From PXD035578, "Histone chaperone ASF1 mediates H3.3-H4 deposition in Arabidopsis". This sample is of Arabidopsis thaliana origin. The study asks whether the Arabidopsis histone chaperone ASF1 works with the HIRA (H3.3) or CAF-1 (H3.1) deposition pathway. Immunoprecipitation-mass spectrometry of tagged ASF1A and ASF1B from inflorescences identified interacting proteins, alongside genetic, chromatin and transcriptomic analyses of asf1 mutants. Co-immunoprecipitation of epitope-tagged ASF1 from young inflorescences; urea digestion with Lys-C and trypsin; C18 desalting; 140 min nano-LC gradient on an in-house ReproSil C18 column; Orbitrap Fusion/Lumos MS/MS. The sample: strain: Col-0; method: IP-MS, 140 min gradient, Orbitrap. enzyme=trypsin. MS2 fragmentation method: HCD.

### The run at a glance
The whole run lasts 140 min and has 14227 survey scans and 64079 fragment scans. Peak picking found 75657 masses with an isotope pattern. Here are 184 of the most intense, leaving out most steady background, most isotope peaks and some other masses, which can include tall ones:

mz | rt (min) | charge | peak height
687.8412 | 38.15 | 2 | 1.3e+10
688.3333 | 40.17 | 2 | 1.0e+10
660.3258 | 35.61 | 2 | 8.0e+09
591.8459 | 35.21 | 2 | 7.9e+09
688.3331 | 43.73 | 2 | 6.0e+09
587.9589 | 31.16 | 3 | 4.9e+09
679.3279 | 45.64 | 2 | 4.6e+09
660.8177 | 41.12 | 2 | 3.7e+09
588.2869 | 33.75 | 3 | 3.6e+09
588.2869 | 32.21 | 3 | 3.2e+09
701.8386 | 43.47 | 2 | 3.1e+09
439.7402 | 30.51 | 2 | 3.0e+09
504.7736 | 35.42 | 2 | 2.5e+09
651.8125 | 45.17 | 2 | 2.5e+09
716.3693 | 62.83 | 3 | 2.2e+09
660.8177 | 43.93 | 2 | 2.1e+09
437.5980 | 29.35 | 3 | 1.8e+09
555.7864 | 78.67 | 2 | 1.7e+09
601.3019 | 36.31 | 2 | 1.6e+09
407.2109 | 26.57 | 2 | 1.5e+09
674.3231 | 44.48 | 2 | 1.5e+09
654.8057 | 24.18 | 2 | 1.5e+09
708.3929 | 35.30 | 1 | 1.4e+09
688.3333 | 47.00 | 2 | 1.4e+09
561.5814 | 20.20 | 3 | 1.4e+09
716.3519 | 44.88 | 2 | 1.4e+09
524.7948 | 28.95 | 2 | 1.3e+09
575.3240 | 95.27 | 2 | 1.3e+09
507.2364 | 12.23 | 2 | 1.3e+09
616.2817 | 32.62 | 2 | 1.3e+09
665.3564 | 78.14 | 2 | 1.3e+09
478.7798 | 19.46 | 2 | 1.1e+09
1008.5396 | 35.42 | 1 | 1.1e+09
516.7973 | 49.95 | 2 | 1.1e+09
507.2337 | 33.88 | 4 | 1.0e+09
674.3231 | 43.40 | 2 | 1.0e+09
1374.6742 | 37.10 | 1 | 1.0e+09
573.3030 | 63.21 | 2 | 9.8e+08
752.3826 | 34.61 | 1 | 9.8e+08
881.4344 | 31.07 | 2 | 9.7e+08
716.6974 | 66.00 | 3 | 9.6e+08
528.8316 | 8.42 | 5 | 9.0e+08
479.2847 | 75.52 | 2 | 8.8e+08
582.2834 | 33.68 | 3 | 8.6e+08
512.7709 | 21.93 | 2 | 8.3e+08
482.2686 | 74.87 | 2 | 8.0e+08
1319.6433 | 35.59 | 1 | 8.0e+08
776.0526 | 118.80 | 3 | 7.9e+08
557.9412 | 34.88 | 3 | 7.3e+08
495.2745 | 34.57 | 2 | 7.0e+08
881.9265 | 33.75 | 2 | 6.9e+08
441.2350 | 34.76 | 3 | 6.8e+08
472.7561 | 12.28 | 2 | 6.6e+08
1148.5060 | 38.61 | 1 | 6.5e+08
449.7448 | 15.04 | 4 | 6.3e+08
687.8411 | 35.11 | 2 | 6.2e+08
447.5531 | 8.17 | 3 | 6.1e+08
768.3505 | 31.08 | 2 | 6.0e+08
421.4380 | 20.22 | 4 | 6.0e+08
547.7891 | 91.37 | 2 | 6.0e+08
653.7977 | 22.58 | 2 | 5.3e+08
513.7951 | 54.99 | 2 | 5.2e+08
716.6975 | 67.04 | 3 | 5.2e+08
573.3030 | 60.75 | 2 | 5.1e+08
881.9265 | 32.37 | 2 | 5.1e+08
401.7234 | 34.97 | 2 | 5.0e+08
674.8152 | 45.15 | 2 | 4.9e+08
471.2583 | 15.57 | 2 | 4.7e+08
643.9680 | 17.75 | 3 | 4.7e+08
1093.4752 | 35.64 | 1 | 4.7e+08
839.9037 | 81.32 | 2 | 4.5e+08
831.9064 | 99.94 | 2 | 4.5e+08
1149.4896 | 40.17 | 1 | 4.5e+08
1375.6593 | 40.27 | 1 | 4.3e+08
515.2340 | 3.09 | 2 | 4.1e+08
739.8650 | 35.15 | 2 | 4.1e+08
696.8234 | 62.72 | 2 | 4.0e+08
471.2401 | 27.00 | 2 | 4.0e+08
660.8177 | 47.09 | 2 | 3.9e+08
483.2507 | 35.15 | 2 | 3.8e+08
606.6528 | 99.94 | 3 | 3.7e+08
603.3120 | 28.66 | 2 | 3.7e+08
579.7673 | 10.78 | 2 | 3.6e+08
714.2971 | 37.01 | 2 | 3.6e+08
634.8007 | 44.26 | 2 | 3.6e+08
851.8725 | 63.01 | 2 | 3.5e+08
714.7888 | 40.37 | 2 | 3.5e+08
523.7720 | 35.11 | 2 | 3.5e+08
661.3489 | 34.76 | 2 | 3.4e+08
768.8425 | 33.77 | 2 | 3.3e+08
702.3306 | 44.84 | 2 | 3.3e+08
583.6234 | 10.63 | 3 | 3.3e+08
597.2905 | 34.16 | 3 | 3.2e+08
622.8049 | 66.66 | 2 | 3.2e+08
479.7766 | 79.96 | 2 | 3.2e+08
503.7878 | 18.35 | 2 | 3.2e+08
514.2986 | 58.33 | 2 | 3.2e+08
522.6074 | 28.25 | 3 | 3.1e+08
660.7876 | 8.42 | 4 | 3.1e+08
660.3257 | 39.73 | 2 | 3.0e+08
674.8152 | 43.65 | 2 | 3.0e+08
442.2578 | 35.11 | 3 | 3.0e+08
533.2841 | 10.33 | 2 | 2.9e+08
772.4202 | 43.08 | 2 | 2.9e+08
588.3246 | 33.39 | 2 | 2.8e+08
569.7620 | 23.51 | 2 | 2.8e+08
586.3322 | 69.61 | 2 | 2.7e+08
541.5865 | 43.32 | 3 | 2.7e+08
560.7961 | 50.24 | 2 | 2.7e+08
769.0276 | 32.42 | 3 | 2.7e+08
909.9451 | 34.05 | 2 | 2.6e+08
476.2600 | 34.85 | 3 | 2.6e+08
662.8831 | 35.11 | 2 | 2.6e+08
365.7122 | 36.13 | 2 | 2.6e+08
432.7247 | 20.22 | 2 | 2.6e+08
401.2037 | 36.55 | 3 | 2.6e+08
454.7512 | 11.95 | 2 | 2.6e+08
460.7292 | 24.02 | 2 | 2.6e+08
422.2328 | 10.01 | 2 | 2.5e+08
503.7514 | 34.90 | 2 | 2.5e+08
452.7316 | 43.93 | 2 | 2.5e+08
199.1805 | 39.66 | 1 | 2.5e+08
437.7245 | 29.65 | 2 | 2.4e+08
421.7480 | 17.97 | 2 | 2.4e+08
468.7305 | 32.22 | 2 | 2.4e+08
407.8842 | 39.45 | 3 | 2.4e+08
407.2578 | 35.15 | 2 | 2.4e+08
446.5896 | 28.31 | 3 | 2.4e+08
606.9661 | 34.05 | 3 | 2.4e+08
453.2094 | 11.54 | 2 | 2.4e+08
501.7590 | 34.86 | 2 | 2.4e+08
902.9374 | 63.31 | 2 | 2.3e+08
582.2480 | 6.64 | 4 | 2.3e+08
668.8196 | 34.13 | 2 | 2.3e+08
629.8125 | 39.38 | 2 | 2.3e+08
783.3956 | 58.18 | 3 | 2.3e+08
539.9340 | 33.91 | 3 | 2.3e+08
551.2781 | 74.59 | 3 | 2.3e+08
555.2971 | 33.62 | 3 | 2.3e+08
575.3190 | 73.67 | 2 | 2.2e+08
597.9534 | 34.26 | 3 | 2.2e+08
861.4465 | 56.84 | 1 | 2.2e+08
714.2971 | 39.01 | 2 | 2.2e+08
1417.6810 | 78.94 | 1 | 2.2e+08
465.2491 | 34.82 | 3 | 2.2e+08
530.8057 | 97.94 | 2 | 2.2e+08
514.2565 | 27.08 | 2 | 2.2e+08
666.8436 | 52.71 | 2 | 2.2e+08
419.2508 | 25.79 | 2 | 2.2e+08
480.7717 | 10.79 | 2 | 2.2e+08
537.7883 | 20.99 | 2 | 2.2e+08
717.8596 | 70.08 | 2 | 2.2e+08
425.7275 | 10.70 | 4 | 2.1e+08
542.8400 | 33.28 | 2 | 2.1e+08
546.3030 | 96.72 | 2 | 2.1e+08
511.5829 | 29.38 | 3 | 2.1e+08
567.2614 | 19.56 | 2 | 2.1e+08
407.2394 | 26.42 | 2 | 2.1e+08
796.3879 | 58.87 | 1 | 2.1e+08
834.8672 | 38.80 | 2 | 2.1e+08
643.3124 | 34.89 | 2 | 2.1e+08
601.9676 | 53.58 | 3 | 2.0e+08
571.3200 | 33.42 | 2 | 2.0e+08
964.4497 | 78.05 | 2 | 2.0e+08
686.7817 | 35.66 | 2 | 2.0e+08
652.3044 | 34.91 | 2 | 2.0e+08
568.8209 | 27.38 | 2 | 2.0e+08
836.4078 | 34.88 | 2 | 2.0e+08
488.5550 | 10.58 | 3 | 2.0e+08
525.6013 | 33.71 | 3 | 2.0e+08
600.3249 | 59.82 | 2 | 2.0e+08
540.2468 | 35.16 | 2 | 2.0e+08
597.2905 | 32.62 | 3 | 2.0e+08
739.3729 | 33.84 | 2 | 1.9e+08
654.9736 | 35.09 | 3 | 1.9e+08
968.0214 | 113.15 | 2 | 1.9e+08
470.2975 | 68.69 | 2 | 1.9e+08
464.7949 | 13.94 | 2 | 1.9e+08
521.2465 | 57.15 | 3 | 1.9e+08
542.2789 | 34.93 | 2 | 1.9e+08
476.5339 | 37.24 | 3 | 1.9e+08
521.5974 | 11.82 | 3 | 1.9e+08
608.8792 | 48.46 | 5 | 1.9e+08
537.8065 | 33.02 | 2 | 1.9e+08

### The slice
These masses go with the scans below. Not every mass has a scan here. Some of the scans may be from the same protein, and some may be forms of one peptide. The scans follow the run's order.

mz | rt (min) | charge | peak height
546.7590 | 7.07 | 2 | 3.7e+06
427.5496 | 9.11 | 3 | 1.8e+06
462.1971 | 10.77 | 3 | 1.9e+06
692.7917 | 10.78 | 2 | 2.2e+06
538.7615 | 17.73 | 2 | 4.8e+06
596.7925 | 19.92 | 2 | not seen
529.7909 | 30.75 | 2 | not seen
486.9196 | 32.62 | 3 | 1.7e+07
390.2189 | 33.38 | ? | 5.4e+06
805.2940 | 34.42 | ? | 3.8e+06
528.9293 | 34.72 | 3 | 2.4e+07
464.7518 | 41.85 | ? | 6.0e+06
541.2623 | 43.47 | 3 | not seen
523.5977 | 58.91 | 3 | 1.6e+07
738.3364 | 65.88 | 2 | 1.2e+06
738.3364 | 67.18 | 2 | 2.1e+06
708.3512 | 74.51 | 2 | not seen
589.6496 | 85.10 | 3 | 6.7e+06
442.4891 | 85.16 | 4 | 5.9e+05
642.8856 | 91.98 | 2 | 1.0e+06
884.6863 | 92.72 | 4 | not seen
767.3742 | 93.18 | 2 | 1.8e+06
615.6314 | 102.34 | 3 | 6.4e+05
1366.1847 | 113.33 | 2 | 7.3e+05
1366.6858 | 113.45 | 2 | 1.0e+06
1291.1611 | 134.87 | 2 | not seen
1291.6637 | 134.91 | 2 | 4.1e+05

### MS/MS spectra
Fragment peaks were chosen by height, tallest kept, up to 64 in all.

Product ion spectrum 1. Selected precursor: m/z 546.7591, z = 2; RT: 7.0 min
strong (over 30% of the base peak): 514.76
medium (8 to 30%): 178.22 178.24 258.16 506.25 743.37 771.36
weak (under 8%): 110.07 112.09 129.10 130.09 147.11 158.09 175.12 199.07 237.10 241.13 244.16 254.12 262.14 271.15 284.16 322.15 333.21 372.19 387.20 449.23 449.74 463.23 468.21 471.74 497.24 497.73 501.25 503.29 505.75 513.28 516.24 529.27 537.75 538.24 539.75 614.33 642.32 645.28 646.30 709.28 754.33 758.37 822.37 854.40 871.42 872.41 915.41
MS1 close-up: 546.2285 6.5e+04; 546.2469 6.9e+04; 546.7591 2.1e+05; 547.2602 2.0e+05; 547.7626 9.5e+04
Call: NRIEEEM(ox)R, 99%
Fragment ions: y1 175.12, y2 322.15, y5 709.28, y6 822.37, b2 271.15, b4 513.28, b5 642.32, b6 771.36, y1-NH3 158.09, y2-CH4SO 258.16, y3-CH4SO 387.20, y4-CH4SO 516.24, y5-CH4SO 645.28, y6-CH4SO 758.37, b2-NH3 254.12, b6-NH3 754.33, b7-CH4SO 854.40, a5 614.33, a6 743.37, precursor-CH4SO 2+ 514.76, precursor-H2O 2+ 537.75, precursor-NH3 2+ 538.24, R-NH3 immonium 112.09

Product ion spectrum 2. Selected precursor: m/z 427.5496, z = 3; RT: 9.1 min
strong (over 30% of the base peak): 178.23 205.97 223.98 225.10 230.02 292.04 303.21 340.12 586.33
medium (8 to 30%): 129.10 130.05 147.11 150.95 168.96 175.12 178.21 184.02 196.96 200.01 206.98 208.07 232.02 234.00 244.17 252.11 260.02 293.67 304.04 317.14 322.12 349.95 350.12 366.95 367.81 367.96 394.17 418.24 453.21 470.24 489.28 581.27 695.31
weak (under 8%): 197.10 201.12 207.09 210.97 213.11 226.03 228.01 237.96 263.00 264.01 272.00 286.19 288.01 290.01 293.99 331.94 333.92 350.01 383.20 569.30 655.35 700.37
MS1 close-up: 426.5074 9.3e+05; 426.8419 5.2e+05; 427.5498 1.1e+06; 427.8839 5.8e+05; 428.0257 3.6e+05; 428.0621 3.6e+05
Call: SHDLQNPADKR, 99%
Fragment ions: y1 175.12, y2 303.21, y3 418.24, y4 489.28, y5 586.33, y5 2+ 293.67, y6 700.37, b2 225.10, b3 340.12, b4 453.21, b5 581.27, b6 695.31, y2-NH3 286.19, y5-NH3 569.30, b2-H2O 207.09, b3-H2O 322.12, a2 197.10

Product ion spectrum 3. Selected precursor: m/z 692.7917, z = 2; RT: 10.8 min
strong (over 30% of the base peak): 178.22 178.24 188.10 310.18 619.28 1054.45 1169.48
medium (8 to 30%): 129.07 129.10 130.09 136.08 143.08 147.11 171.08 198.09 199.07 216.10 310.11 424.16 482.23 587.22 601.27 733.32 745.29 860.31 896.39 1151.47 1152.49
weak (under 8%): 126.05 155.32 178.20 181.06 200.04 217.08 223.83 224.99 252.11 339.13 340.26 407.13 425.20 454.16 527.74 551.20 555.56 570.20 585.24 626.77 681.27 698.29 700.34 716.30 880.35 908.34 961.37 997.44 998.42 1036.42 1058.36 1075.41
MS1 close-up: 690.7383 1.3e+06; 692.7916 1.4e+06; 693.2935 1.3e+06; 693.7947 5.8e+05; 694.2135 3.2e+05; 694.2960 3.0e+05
Call: NTDGTYNHGDYK, 99%
Fragment ions: y1 147.11, y2 310.18, y3 425.20, y4 482.23, y5 619.28, y6 733.32, y7 896.39, y8 997.44, y9 1054.45, y9 2+ 527.74, y10 1169.48, y10 2+ 585.24, b2 216.10, b10 1075.41, y1-H2O 129.10, y1-NH3 130.09, y5-H2O 601.27, y6-NH3 716.30, y10-H2O 1151.47, y11-H2O 2+ 626.77, b2-H2O 198.09, b2-NH3 199.07, a2 188.10, int. TD 217.08, int. NH 252.11, int. HGD 310.11, int. NHGD 424.16, Y immonium 136.08

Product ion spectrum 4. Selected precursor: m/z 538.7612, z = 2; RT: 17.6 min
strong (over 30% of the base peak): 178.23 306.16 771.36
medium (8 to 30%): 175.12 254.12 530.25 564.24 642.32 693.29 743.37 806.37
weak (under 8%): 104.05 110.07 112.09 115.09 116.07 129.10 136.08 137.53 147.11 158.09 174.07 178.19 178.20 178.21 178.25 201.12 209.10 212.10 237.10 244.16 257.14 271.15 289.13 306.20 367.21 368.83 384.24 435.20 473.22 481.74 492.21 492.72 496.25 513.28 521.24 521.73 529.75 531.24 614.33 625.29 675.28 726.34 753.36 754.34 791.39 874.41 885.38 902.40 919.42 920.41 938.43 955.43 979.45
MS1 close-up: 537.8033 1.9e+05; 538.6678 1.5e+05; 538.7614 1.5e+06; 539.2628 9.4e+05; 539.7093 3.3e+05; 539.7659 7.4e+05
Against scan 1, the neutral mass is about 16.00 Da lighter. The peaks in common include that scan's b2, b4, b5, b6 and y1. Shifted by that mass: scan 1's y2 to 306.16, y5 to 693.29, y6 to 806.37.
Call: NRIEEEMR, 99%
Fragment ions: y1 175.12, y2 306.16, y3 435.20, y4 564.24, y5 693.29, y6 806.37, y7 2+ 481.74, b2 271.15, b3 384.24, b4 513.28, b4 2+ 257.14, b5 642.32, b6 771.36, b7 902.40, y1-NH3 158.09, y2-NH3 289.13, y5-H2O 675.28, y7-NH3 2+ 473.22, b2-NH3 254.12, b4-NH3 496.25, b5-NH3 625.29, b6-NH3 754.34, b7-NH3 885.38, a5 614.33, a6 743.37, a7 874.41, precursor-H2O 2+ 529.75, precursor-NH3 2+ 530.25, M immonium 104.05, R-NH3 immonium 112.09

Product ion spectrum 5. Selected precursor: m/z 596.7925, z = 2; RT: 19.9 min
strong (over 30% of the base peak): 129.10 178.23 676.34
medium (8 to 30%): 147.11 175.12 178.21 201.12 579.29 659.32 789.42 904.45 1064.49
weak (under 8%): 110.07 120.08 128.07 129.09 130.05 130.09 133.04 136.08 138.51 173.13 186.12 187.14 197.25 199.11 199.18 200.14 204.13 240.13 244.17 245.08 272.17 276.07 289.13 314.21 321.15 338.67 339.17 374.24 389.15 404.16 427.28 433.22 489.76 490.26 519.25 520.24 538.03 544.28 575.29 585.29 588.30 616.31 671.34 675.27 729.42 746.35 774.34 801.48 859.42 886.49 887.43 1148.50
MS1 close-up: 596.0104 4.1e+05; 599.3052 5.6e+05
Call: KC(cam)DLPPGSYR, 99%
Fragment ions: y1 175.12, y5 579.29, y6 676.34, y6 2+ 338.67, y7 789.42, y8 904.45, y9 1064.49, b2 289.13, b3 404.16, y2-NH3 321.15, y6-NH3 659.32, y8-NH3 887.43, int. PPGS 339.17, int. C(cam)DL 389.15, C(cam) immonium 133.04, Y immonium 136.08

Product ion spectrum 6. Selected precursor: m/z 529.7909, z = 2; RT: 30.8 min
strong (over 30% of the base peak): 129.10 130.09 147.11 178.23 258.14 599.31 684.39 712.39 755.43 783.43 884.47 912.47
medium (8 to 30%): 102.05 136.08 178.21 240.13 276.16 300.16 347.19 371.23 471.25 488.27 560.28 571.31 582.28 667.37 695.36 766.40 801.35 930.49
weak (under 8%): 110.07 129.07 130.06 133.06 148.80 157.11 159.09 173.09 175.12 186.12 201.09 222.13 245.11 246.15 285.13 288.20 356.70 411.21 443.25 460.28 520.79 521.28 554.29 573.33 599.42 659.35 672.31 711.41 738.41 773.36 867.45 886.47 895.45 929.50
Call: RGWAQLAEK, 99%
Fragment ions: y1 147.11, y2 276.16, y3 347.19, y4 460.28, b4 471.25, b5 599.31, b5 2+ 300.16, b6 712.39, b6 2+ 356.70, b7 783.43, b8 912.47, y1-H2O 129.10, y1-NH3 130.09, y2-H2O 258.14, y4-NH3 443.25, y4-NH3 2+ 222.13, y5-NH3 571.31, b5-NH3 582.28, b6-NH3 695.36, b7-NH3 766.40, b8-NH3 895.45, a6 684.39, a7 755.43, a8 884.47, precursor-H2O 2+ 520.79, precursor-NH3 2+ 521.28, int. AE-CO 173.09, int. AE 201.09, E immonium 102.05, W immonium 159.09

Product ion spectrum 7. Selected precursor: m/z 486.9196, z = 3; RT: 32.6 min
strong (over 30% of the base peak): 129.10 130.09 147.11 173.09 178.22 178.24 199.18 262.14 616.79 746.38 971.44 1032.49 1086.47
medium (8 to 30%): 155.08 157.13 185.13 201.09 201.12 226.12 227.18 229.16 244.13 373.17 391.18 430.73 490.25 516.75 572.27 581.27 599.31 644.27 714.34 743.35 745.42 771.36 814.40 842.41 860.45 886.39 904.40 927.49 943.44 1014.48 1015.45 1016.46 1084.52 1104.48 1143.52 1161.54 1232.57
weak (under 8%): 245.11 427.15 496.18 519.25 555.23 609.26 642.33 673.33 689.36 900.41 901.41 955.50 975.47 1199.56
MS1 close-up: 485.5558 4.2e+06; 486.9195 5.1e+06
Call: ILAEGDDRVVEDK, 99%
Fragment ions: y1 147.11, y2 262.14, y3 391.18, y4 490.25, y6 745.42, y7 860.45, y7 2+ 430.73, y8 975.47, y9 1032.49, y9 2+ 516.75, y10 1161.54, y10 2+ 581.27, y11 1232.57, y11 2+ 616.79, y12 2+ 673.33, b2 227.18, y1-H2O 129.10, y1-NH3 130.09, y2-H2O 244.13, y2-NH3 245.11, y3-H2O 373.17, y9-H2O 1014.48, y10-H2O 1143.52, y10-H2O 2+ 572.27, a2 199.18, int. LA-CO 157.13, int. AE-CO 173.09, int. LA 185.13, int. AE 201.09

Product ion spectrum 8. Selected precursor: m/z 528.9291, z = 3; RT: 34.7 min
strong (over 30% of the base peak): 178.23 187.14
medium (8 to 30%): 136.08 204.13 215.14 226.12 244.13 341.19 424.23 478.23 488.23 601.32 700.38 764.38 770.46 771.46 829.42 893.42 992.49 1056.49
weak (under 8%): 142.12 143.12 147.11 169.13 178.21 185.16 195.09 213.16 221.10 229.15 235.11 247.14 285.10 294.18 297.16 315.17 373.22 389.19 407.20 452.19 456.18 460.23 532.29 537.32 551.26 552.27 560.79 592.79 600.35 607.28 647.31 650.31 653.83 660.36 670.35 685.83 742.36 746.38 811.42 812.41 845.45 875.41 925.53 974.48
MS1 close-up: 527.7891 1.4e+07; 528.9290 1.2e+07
Call: TLADKYEYIM(ox)HGK, 99%
Fragment ions: y1 147.11, y2 204.13, y3 341.19, y4 488.23, y5 601.32, y6 764.38, y7 893.42, y8 1056.49, y9 2+ 592.79, y10 2+ 650.31, y11 2+ 685.83, y12 2+ 742.36, b2 215.14, y4-CH4SO 424.23, y5-CH4SO 537.32, y6-CH4SO 700.38, y7-CH4SO 829.42, y7-H2O 875.41, y8-CH4SO 992.49, y9-CH4SO 2+ 560.79, y11-CH4SO 2+ 653.83, a2 187.14, int. HG 195.09, int. DK 244.13, int. M(ox)H 285.10, int. ADK 315.17, int. YEY 456.18, int. ADKY 478.23, Y immonium 136.08

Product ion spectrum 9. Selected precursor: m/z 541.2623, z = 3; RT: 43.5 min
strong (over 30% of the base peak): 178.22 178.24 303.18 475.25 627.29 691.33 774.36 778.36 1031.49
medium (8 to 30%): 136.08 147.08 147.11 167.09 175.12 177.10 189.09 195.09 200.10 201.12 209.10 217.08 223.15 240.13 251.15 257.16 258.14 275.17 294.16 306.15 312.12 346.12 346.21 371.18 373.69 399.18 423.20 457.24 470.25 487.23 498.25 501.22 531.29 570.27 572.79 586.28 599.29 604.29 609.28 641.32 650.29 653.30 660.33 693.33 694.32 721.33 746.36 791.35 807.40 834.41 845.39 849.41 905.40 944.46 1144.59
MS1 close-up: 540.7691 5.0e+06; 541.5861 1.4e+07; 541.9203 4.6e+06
Call: GDPAHISHFELDQR, 99%
Fragment ions: y1 175.12, y2 303.18, y4 531.29, y5 660.33, y6 807.40, y7 944.46, y8 1031.49, y9 1144.59, y9 2+ 572.79, y10 2+ 641.32, int. PAH 306.15
Probably mixed in: GFGHVEFASSEEAQK, 3+, precursor 541.59. Ions: y1 147.11, y2 275.17, y3 346.21, b4 399.18, y4 475.25, b5 498.25, y5 604.29, b6 627.29, y6 691.33, b7 774.36, y7 778.36, b8 845.39

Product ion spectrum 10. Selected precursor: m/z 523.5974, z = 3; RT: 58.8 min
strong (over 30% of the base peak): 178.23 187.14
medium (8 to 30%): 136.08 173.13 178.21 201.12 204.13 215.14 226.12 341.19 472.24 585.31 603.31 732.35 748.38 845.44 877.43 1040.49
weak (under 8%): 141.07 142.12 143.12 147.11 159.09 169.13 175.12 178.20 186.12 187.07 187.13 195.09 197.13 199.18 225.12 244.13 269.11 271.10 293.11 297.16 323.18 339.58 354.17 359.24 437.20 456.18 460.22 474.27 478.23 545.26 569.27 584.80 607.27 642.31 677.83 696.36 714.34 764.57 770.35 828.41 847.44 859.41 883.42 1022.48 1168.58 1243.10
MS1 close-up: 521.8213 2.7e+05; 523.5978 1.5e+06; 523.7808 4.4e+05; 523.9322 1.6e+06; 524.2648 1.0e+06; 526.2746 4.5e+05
Compared with scan 8, this peptide measures about 16.00 Da lighter. The peaks in common include that scan's b2, y1, y2 and y3. Moved by the same mass, divided by the ion's charge: scan 8's y4 to 472.24, y6 to 748.38, y7 to 877.43, y8 to 1040.49, y9 2+ to 584.80.
Call: TLADKYEYIMHGK, 99%
Fragment ions: y1 147.11, y2 204.13, y3 341.19, y4 472.24, y5 585.31, y6 748.38, y7 877.43, y8 1040.49, y9 1168.58, y9 2+ 584.80, y10 2+ 642.31, y11 2+ 677.83, b2 215.14, y2-H2O 186.12, y3-H2O 323.18, y7-H2O 859.41, y8-H2O 1022.48, b2-H2O 197.13, a2 187.14, int. AD 187.07, int. HG 195.09, int. DK 244.13, int. MH 269.11, int. YE 293.11, int. YEY 456.18, int. ADKY 478.23, int. YEYI 569.27, Y immonium 136.08
Probably mixed in: SLLEEDAIR, 2+, precursor 523.28. Ions: y1 175.12, b2 201.12, y3 359.24, y5 603.31, y6 732.35, y7 845.44

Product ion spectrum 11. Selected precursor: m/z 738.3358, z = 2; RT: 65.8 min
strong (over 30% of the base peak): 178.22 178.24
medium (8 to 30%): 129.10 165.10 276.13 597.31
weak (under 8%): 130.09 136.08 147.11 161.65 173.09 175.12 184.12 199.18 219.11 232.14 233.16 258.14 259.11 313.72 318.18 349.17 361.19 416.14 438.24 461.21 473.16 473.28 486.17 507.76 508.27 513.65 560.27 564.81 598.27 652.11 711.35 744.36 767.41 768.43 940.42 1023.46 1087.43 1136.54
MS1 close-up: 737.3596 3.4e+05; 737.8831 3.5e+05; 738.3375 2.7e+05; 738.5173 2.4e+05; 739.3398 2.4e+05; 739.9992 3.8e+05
Call: FQLM(ox)NDLC(cam)YQK, 45% or FQLM(ox)NDIC(cam)YQK, 45%
Leucine and isoleucine cannot be told apart here.
Fragment ions, assuming the first: y1 147.11, y3 438.24, y4 598.27, y5 711.35, y7 940.42, b2 276.13, y1-H2O 129.10, y1-NH3 130.09, y2-NH3 258.14, y8-CH4SO 1023.46, y9-CH4SO 1136.54, b2-NH3 259.11, Y immonium 136.08

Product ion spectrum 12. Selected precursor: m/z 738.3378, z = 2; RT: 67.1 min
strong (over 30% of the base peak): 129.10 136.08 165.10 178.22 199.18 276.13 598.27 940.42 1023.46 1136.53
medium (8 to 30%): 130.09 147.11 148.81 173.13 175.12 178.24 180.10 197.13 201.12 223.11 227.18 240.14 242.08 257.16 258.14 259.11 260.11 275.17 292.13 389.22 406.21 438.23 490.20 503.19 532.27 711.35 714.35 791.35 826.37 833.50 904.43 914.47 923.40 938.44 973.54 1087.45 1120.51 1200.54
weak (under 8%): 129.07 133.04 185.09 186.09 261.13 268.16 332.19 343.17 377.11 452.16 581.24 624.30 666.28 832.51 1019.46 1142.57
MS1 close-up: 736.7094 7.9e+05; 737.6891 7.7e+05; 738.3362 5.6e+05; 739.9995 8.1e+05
Call: FQLM(ox)NDLC(cam)YQK, 50% or FQLM(ox)NDIC(cam)YQK, 50%
Leucine and isoleucine cannot be told apart here.
Fragment ions, assuming the first: y1 147.11, y2 275.17, y3 438.23, y4 598.27, y5 711.35, y6 826.37, y7 940.42, y8 1087.45, y9 1200.54, b2 276.13, b3 389.22, y1-H2O 129.10, y1-NH3 130.09, y2-H2O 257.16, y2-NH3 258.14, y4-NH3 581.24, y7-NH3 923.40, y8-CH4SO 1023.46, y9-CH4SO 1136.53, b2-NH3 259.11, int. M(ox)ND 377.11, int. C(cam)YQ 452.16, int. LM(ox)ND 490.20, int. NDLC(cam) 503.19, C(cam) immonium 133.04, Y immonium 136.08

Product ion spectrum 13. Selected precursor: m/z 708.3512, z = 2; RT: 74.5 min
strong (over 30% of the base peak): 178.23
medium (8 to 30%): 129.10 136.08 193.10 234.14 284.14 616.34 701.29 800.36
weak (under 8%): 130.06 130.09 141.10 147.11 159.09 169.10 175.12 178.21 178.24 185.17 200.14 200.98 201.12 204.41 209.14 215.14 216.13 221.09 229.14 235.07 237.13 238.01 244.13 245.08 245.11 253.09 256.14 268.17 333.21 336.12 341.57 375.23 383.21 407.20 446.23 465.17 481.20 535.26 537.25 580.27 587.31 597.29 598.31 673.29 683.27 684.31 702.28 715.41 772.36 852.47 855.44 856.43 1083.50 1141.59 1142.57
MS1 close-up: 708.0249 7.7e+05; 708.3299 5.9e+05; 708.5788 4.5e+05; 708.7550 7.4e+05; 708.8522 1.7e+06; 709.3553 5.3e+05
Call: GYDEVHVPWVSK, 99%
Fragment ions: y1 147.11, y2 234.14, y3 333.21, y5 616.34, y6 715.41, y7 852.47, y10 2+ 598.31, b2 221.09, b3 336.12, b6 701.29, b7 800.36, b9 1083.50, y1-H2O 129.10, y1-NH3 130.09, y2-H2O 216.13, a2 193.10, a6 673.29, a7 772.36, int. VPW 383.21, int. DEVH 481.20, Y immonium 136.08, W immonium 159.09

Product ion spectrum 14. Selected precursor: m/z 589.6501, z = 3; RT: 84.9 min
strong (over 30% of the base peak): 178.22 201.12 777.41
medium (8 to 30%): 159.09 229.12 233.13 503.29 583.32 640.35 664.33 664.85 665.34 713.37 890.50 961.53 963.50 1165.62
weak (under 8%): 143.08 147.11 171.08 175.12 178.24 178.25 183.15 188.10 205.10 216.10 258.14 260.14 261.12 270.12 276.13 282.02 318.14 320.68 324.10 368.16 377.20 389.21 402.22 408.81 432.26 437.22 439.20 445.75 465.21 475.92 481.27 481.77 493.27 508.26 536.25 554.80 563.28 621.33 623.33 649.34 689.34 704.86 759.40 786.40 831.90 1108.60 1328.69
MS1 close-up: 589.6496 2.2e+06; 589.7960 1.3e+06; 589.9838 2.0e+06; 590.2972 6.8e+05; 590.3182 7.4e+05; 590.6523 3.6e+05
Call: DILPYGFAIHHAGLSR, 99%
Fragment ions: y1 175.12, y4 432.26, y5 503.29, y6 640.35, y6 2+ 320.68, y7 777.41, y7 2+ 389.21, y8 890.50, y8 2+ 445.75, y9 961.53, y9 2+ 481.27, y10 1108.60, y10 2+ 554.80, y11 1165.62, y11 2+ 583.32, y12 1328.69, y12 2+ 664.85, y13 2+ 713.37, y13 3+ 475.92, b2 229.12, y6-NH3 623.33, y7-H2O 759.40, y13-NH3 2+ 704.86, a2 201.12, int. GF 205.10, int. PY-CO 233.13, int. GLS 258.14, int. PY 261.12, int. PYG 318.14, int. YGF 368.16, int. YGFA 439.20, int. PYGF 465.21, int. PYGFA 536.25, int. PYGFAI 649.34, y9 2+ 13C 481.77, y12 2+ 13C 665.34
Probably mixed in: NTWLTWTEK, 2+, precursor 589.80. Ions: y1 147.11, b2 216.10, y3 377.20, y4 563.28, y5 664.33, y7 963.50

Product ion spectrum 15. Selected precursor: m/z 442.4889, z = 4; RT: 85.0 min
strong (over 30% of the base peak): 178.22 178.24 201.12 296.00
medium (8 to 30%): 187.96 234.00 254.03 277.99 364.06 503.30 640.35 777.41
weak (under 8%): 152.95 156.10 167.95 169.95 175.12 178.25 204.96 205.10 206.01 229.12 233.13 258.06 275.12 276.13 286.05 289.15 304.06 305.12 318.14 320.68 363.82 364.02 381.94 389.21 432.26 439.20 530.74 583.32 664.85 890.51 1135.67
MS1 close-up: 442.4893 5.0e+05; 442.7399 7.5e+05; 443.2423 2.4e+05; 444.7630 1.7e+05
Same neutral mass as scan 14, at another charge and at about the same time. Recurring here: that scan's y5, y6, y6 2+, y7, y7 2+, y8, y11 2+ and y12 2+.
Call: DILPYGFAIHHAGLSR, 99%
Fragment ions: y1 175.12, y4 432.26, y5 503.30, y6 640.35, y6 2+ 320.68, y7 777.41, y7 2+ 389.21, y8 890.51, y11 2+ 583.32, y12 2+ 664.85, b2 229.12, a2 201.12, int. GFA 276.13, int. YGFA 439.20

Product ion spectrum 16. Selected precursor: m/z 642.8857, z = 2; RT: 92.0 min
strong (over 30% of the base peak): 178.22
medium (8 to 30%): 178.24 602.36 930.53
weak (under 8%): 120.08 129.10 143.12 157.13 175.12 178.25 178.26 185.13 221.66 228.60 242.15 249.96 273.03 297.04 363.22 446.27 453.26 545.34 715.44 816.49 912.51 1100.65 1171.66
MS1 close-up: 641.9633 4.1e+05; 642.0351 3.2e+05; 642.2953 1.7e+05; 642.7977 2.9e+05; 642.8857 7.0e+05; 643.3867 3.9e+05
Call: IAGLNTLGVSLAR, 99%
Fragment ions: y1 175.12, y4 446.27, y5 545.34, y6 602.36, y7 715.44, y8 816.49, y9 930.53, y11 1100.65, y12 1171.66, b2 185.13, b3 242.15, y9-H2O 912.51, a2 157.13

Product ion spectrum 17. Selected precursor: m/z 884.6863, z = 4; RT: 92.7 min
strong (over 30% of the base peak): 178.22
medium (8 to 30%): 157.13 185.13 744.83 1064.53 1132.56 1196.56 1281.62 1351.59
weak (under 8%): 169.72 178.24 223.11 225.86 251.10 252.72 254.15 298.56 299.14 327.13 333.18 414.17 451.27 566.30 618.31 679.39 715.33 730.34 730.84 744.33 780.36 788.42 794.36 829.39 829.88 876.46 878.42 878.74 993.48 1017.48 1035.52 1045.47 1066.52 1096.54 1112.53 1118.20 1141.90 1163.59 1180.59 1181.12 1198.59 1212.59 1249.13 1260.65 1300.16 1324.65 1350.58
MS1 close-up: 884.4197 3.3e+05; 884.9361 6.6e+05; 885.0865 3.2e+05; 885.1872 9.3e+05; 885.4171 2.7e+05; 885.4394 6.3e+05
Call: IASYYYITHGTIATYNEHLKPTM(ox)GDIDLYR, 60%
Fragment ions: y3 451.27, y4 566.30, y5 679.39, y10 1196.56, y11 1324.65, y21 2+ 1212.59, b2 185.13, b9 1112.53, y9-CH4SO 1035.52, y10-CH4SO 1132.56, y21-CH4SO 2+ 1180.59, b3-H2O 254.15, b22-H2O 2+ 1260.65, a2 157.13
Probably mixed in: ERTDTVDNNFSAHVAFLDVADGEK, 3+, precursor 884.08. Ions: y3 333.18, y6 618.31, y10 1064.53, y11 1163.59

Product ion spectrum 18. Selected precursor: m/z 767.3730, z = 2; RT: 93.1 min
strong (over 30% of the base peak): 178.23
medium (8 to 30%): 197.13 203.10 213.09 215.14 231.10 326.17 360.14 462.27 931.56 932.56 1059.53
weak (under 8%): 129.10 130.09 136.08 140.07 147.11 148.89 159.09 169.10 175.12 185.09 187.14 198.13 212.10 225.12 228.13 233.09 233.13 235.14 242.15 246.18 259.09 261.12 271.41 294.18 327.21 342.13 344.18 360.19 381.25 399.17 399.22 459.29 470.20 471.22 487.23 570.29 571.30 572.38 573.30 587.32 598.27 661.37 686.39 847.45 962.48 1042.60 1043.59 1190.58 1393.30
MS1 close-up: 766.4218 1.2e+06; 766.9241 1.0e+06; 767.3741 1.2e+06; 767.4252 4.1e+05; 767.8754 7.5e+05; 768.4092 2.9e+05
Call: ITEMPDWAQPAFK, 99%
Fragment ions: y1 147.11, y2 294.18, y4 462.27, y6 661.37, y7 847.45, y8 962.48, y9 1059.53, y10 1190.58, b2 215.14, b3 344.18, y1-H2O 129.10, y1-NH3 130.09, y5-NH3 573.30, b2-H2O 197.13, b3-H2O 326.17, a2 187.14, int. PDW 399.17, int. PDWAQ 598.27, W immonium 159.09

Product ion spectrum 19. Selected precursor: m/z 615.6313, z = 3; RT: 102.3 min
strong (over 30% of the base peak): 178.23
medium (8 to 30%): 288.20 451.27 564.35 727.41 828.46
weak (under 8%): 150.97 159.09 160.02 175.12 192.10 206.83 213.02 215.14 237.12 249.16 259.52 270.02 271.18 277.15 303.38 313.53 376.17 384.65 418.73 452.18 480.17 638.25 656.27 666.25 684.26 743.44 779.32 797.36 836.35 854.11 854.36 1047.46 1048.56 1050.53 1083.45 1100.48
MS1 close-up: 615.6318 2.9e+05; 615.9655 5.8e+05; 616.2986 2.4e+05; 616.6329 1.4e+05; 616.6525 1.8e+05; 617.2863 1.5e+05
Call: EAC(cam)HWLGYTYLYIR, 99%
Fragment ions: y1 175.12, y2 288.20, y3 451.27, y4 564.35, y5 727.41, y6 828.46, y8 1048.56, b5 684.26, b7 854.36, y2-NH3 271.18, b4-H2O 480.17, b5-H2O 666.25, b6-H2O 779.32, b7-H2O 836.35, b9-H2O 1100.48, a5 656.27, int. YL-CO 249.16, int. YL 277.15, W immonium 159.09

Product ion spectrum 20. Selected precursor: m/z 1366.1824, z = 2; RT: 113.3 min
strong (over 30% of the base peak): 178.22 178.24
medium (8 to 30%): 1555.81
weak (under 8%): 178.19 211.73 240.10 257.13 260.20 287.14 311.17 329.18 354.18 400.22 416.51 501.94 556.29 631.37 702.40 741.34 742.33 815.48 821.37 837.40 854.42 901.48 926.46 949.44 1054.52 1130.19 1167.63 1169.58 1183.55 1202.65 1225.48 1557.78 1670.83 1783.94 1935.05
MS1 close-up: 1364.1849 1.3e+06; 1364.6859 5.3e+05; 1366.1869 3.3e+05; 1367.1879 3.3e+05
Call: ISQAYEQQIDPQQC(cam)QVLAEELLK, 90%
Fragment ions: y2 260.20, y5 631.37, y6 702.40, y7 815.48, y10 1202.65, y13 1555.81, y14 1670.83, y15 1783.94, b3 329.18, b4 400.22, b3-H2O 311.17, int. SQA 287.14, int. PQQ 354.18, int. PQQC(cam)QV 741.34

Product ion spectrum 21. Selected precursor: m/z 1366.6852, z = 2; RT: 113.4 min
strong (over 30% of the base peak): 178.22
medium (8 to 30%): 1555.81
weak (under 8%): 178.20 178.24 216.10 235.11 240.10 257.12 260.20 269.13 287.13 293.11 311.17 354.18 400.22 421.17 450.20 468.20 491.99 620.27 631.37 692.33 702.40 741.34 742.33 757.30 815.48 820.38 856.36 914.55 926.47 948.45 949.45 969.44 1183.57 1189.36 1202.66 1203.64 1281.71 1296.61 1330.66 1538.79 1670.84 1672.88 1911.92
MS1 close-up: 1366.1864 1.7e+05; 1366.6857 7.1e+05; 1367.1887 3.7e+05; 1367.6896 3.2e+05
Call: ISQAYEQQIDPQQC(cam)QVLAEELLK with an M+1 precursor, 99%
Fragment ions: y2 260.20, y5 631.37, y6 702.40, y7 815.48, y8 914.55, y10 1202.66, y13 1555.81, y14 1670.84, b4 400.22, b6 692.33, b7 820.38, b8 948.45, y13-NH3 1538.79, b3-H2O 311.17, b8 13C 949.45

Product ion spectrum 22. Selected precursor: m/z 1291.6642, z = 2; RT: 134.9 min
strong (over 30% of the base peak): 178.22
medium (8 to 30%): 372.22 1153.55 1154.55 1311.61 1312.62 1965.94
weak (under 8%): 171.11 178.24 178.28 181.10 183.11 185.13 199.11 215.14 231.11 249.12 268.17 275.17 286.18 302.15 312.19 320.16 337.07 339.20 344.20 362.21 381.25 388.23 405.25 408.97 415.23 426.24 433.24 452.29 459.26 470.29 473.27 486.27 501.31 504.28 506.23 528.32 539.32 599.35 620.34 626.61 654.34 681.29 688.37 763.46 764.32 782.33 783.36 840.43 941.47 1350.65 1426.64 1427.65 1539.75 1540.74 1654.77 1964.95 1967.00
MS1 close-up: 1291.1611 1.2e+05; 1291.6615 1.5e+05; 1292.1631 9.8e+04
Call: FTLALAPTLNLDGTPDTGYFTPGAK with an M+1 precursor, 90% or FTLALAPTLN(deam)LDGTPDTGYFTPGAK, 10%
Either deamidation, or the instrument picked a heavier isotope.
Fragment ions, assuming the first: y3 275.17, y4 372.22, y5 473.27, y6 620.34, y8 840.43, y9 941.47, y11 1153.55, y13 1311.61, y14 1426.64, y15 1539.75, y19 1964.95, b2 249.12, b3 362.21, b4 433.24, b2-H2O 231.11, b3-H2O 344.20, b4-H2O 415.23, b5-H2O 528.32, b6-H2O 599.35, a4 405.25, int. TLA-H2O 268.17, int. TLA 286.18, int. PTL 312.19, int. PTLN 426.24, int. PTLNL 539.32, int. PDTGYF 681.29, y11 13C 1154.55, y13 13C 1312.62, y14 13C 1427.65

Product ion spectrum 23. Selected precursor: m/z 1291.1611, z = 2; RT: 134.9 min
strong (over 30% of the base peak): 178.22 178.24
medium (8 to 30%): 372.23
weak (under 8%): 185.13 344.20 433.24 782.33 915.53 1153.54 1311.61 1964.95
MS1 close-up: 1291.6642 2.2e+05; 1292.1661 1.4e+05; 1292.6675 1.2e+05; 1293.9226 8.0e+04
Call: FTLALAPTLNLDGTPDTGYFTPGAK, 60%
Fragment ions: y4 372.23, y11 1153.54, y13 1311.61, y19 1964.95, b4 433.24, b3-H2O 344.20

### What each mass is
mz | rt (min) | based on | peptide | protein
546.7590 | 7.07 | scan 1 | NRIEEEM(ox)R | BRR2A
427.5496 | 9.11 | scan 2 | SHDLQNPADKR | DM2 domain-containing protein (A0A384LAY0)
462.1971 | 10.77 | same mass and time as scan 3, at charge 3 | NTDGTYNHGDYK | BRR2A
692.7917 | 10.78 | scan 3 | NTDGTYNHGDYK | BRR2A
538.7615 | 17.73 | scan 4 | NRIEEEMR | BRR2A
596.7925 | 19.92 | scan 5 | KC(cam)DLPPGSYR | BRR2A
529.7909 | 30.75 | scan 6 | RGWAQLAEK | BRR2A
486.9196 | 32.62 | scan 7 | ILAEGDDRVVEDK | BRR2A
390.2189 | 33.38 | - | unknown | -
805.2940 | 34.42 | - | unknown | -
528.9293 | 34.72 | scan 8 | TLADKYEYIM(ox)HGK | NRPB8A (or a close relative)
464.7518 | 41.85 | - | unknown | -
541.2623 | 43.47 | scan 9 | GDPAHISHFELDQR | NRPB8A (or a close relative)
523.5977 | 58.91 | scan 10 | TLADKYEYIMHGK | NRPB8A (or a close relative)
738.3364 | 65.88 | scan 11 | FQLM(ox)NDLC(cam)YQK (I or L uncertain) | BRR2A (or a close relative)
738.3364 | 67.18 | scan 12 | FQLM(ox)NDLC(cam)YQK (I or L uncertain) | BRR2A (or a close relative)
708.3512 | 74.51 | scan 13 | GYDEVHVPWVSK | BRR2A
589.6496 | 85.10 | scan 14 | DILPYGFAIHHAGLSR | BRR2A
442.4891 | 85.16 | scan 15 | DILPYGFAIHHAGLSR | BRR2A
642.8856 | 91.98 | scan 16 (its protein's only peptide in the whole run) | IAGLNTLGVSLAR | GLP10 (rests on one peptide)
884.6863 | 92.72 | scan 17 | IASYYYITHGTIATYNEHLKPTM(ox)GDIDLYR (uncertain) | BRR2A, if the peptide is right
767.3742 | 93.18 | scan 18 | ITEMPDWAQPAFK | BRR2A
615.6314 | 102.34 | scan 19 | EAC(cam)HWLGYTYLYIR | BRR2A
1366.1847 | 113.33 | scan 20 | ISQAYEQQIDPQQC(cam)QVLAEELLK | BRR2A
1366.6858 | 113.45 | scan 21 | ISQAYEQQIDPQQC(cam)QVLAEELLK with an M+1 precursor | BRR2A
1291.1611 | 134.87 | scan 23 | FTLALAPTLNLDGTPDTGYFTPGAK (uncertain) | NRPB8A, if the peptide is right
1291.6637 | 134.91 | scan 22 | FTLALAPTLNLDGTPDTGYFTPGAK with an M+1 precursor | NRPB8A

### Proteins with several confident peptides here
- Scans 1, 3, 4, 5, 6, 7, 11, 12, 13, 14, 15, 18, 19, 20 and 21: 11 peptides of DExH-box ATP-dependent RNA helicase DExH12 (BRR2A, Q9SYP1). These scans cover residues 283-318, 357-364, 452-461, 466-477, 488-500, 550-561, 725-735, 800-815, 939-952 and 1126-1134 of its 2171 residues. 1 of the peptides could also come from a close relative. Scan 17 may belong here too.
- Scans 8, 9, 10 and 22: 3 peptides of DNA-directed RNA polymerases II and V subunit 8A (NRPB8A, O81097). These scans cover residues 58-82, 84-96 and 125-138 of its 146 residues. 2 of the peptides could also come from a close relative. Scan 23 may belong here too.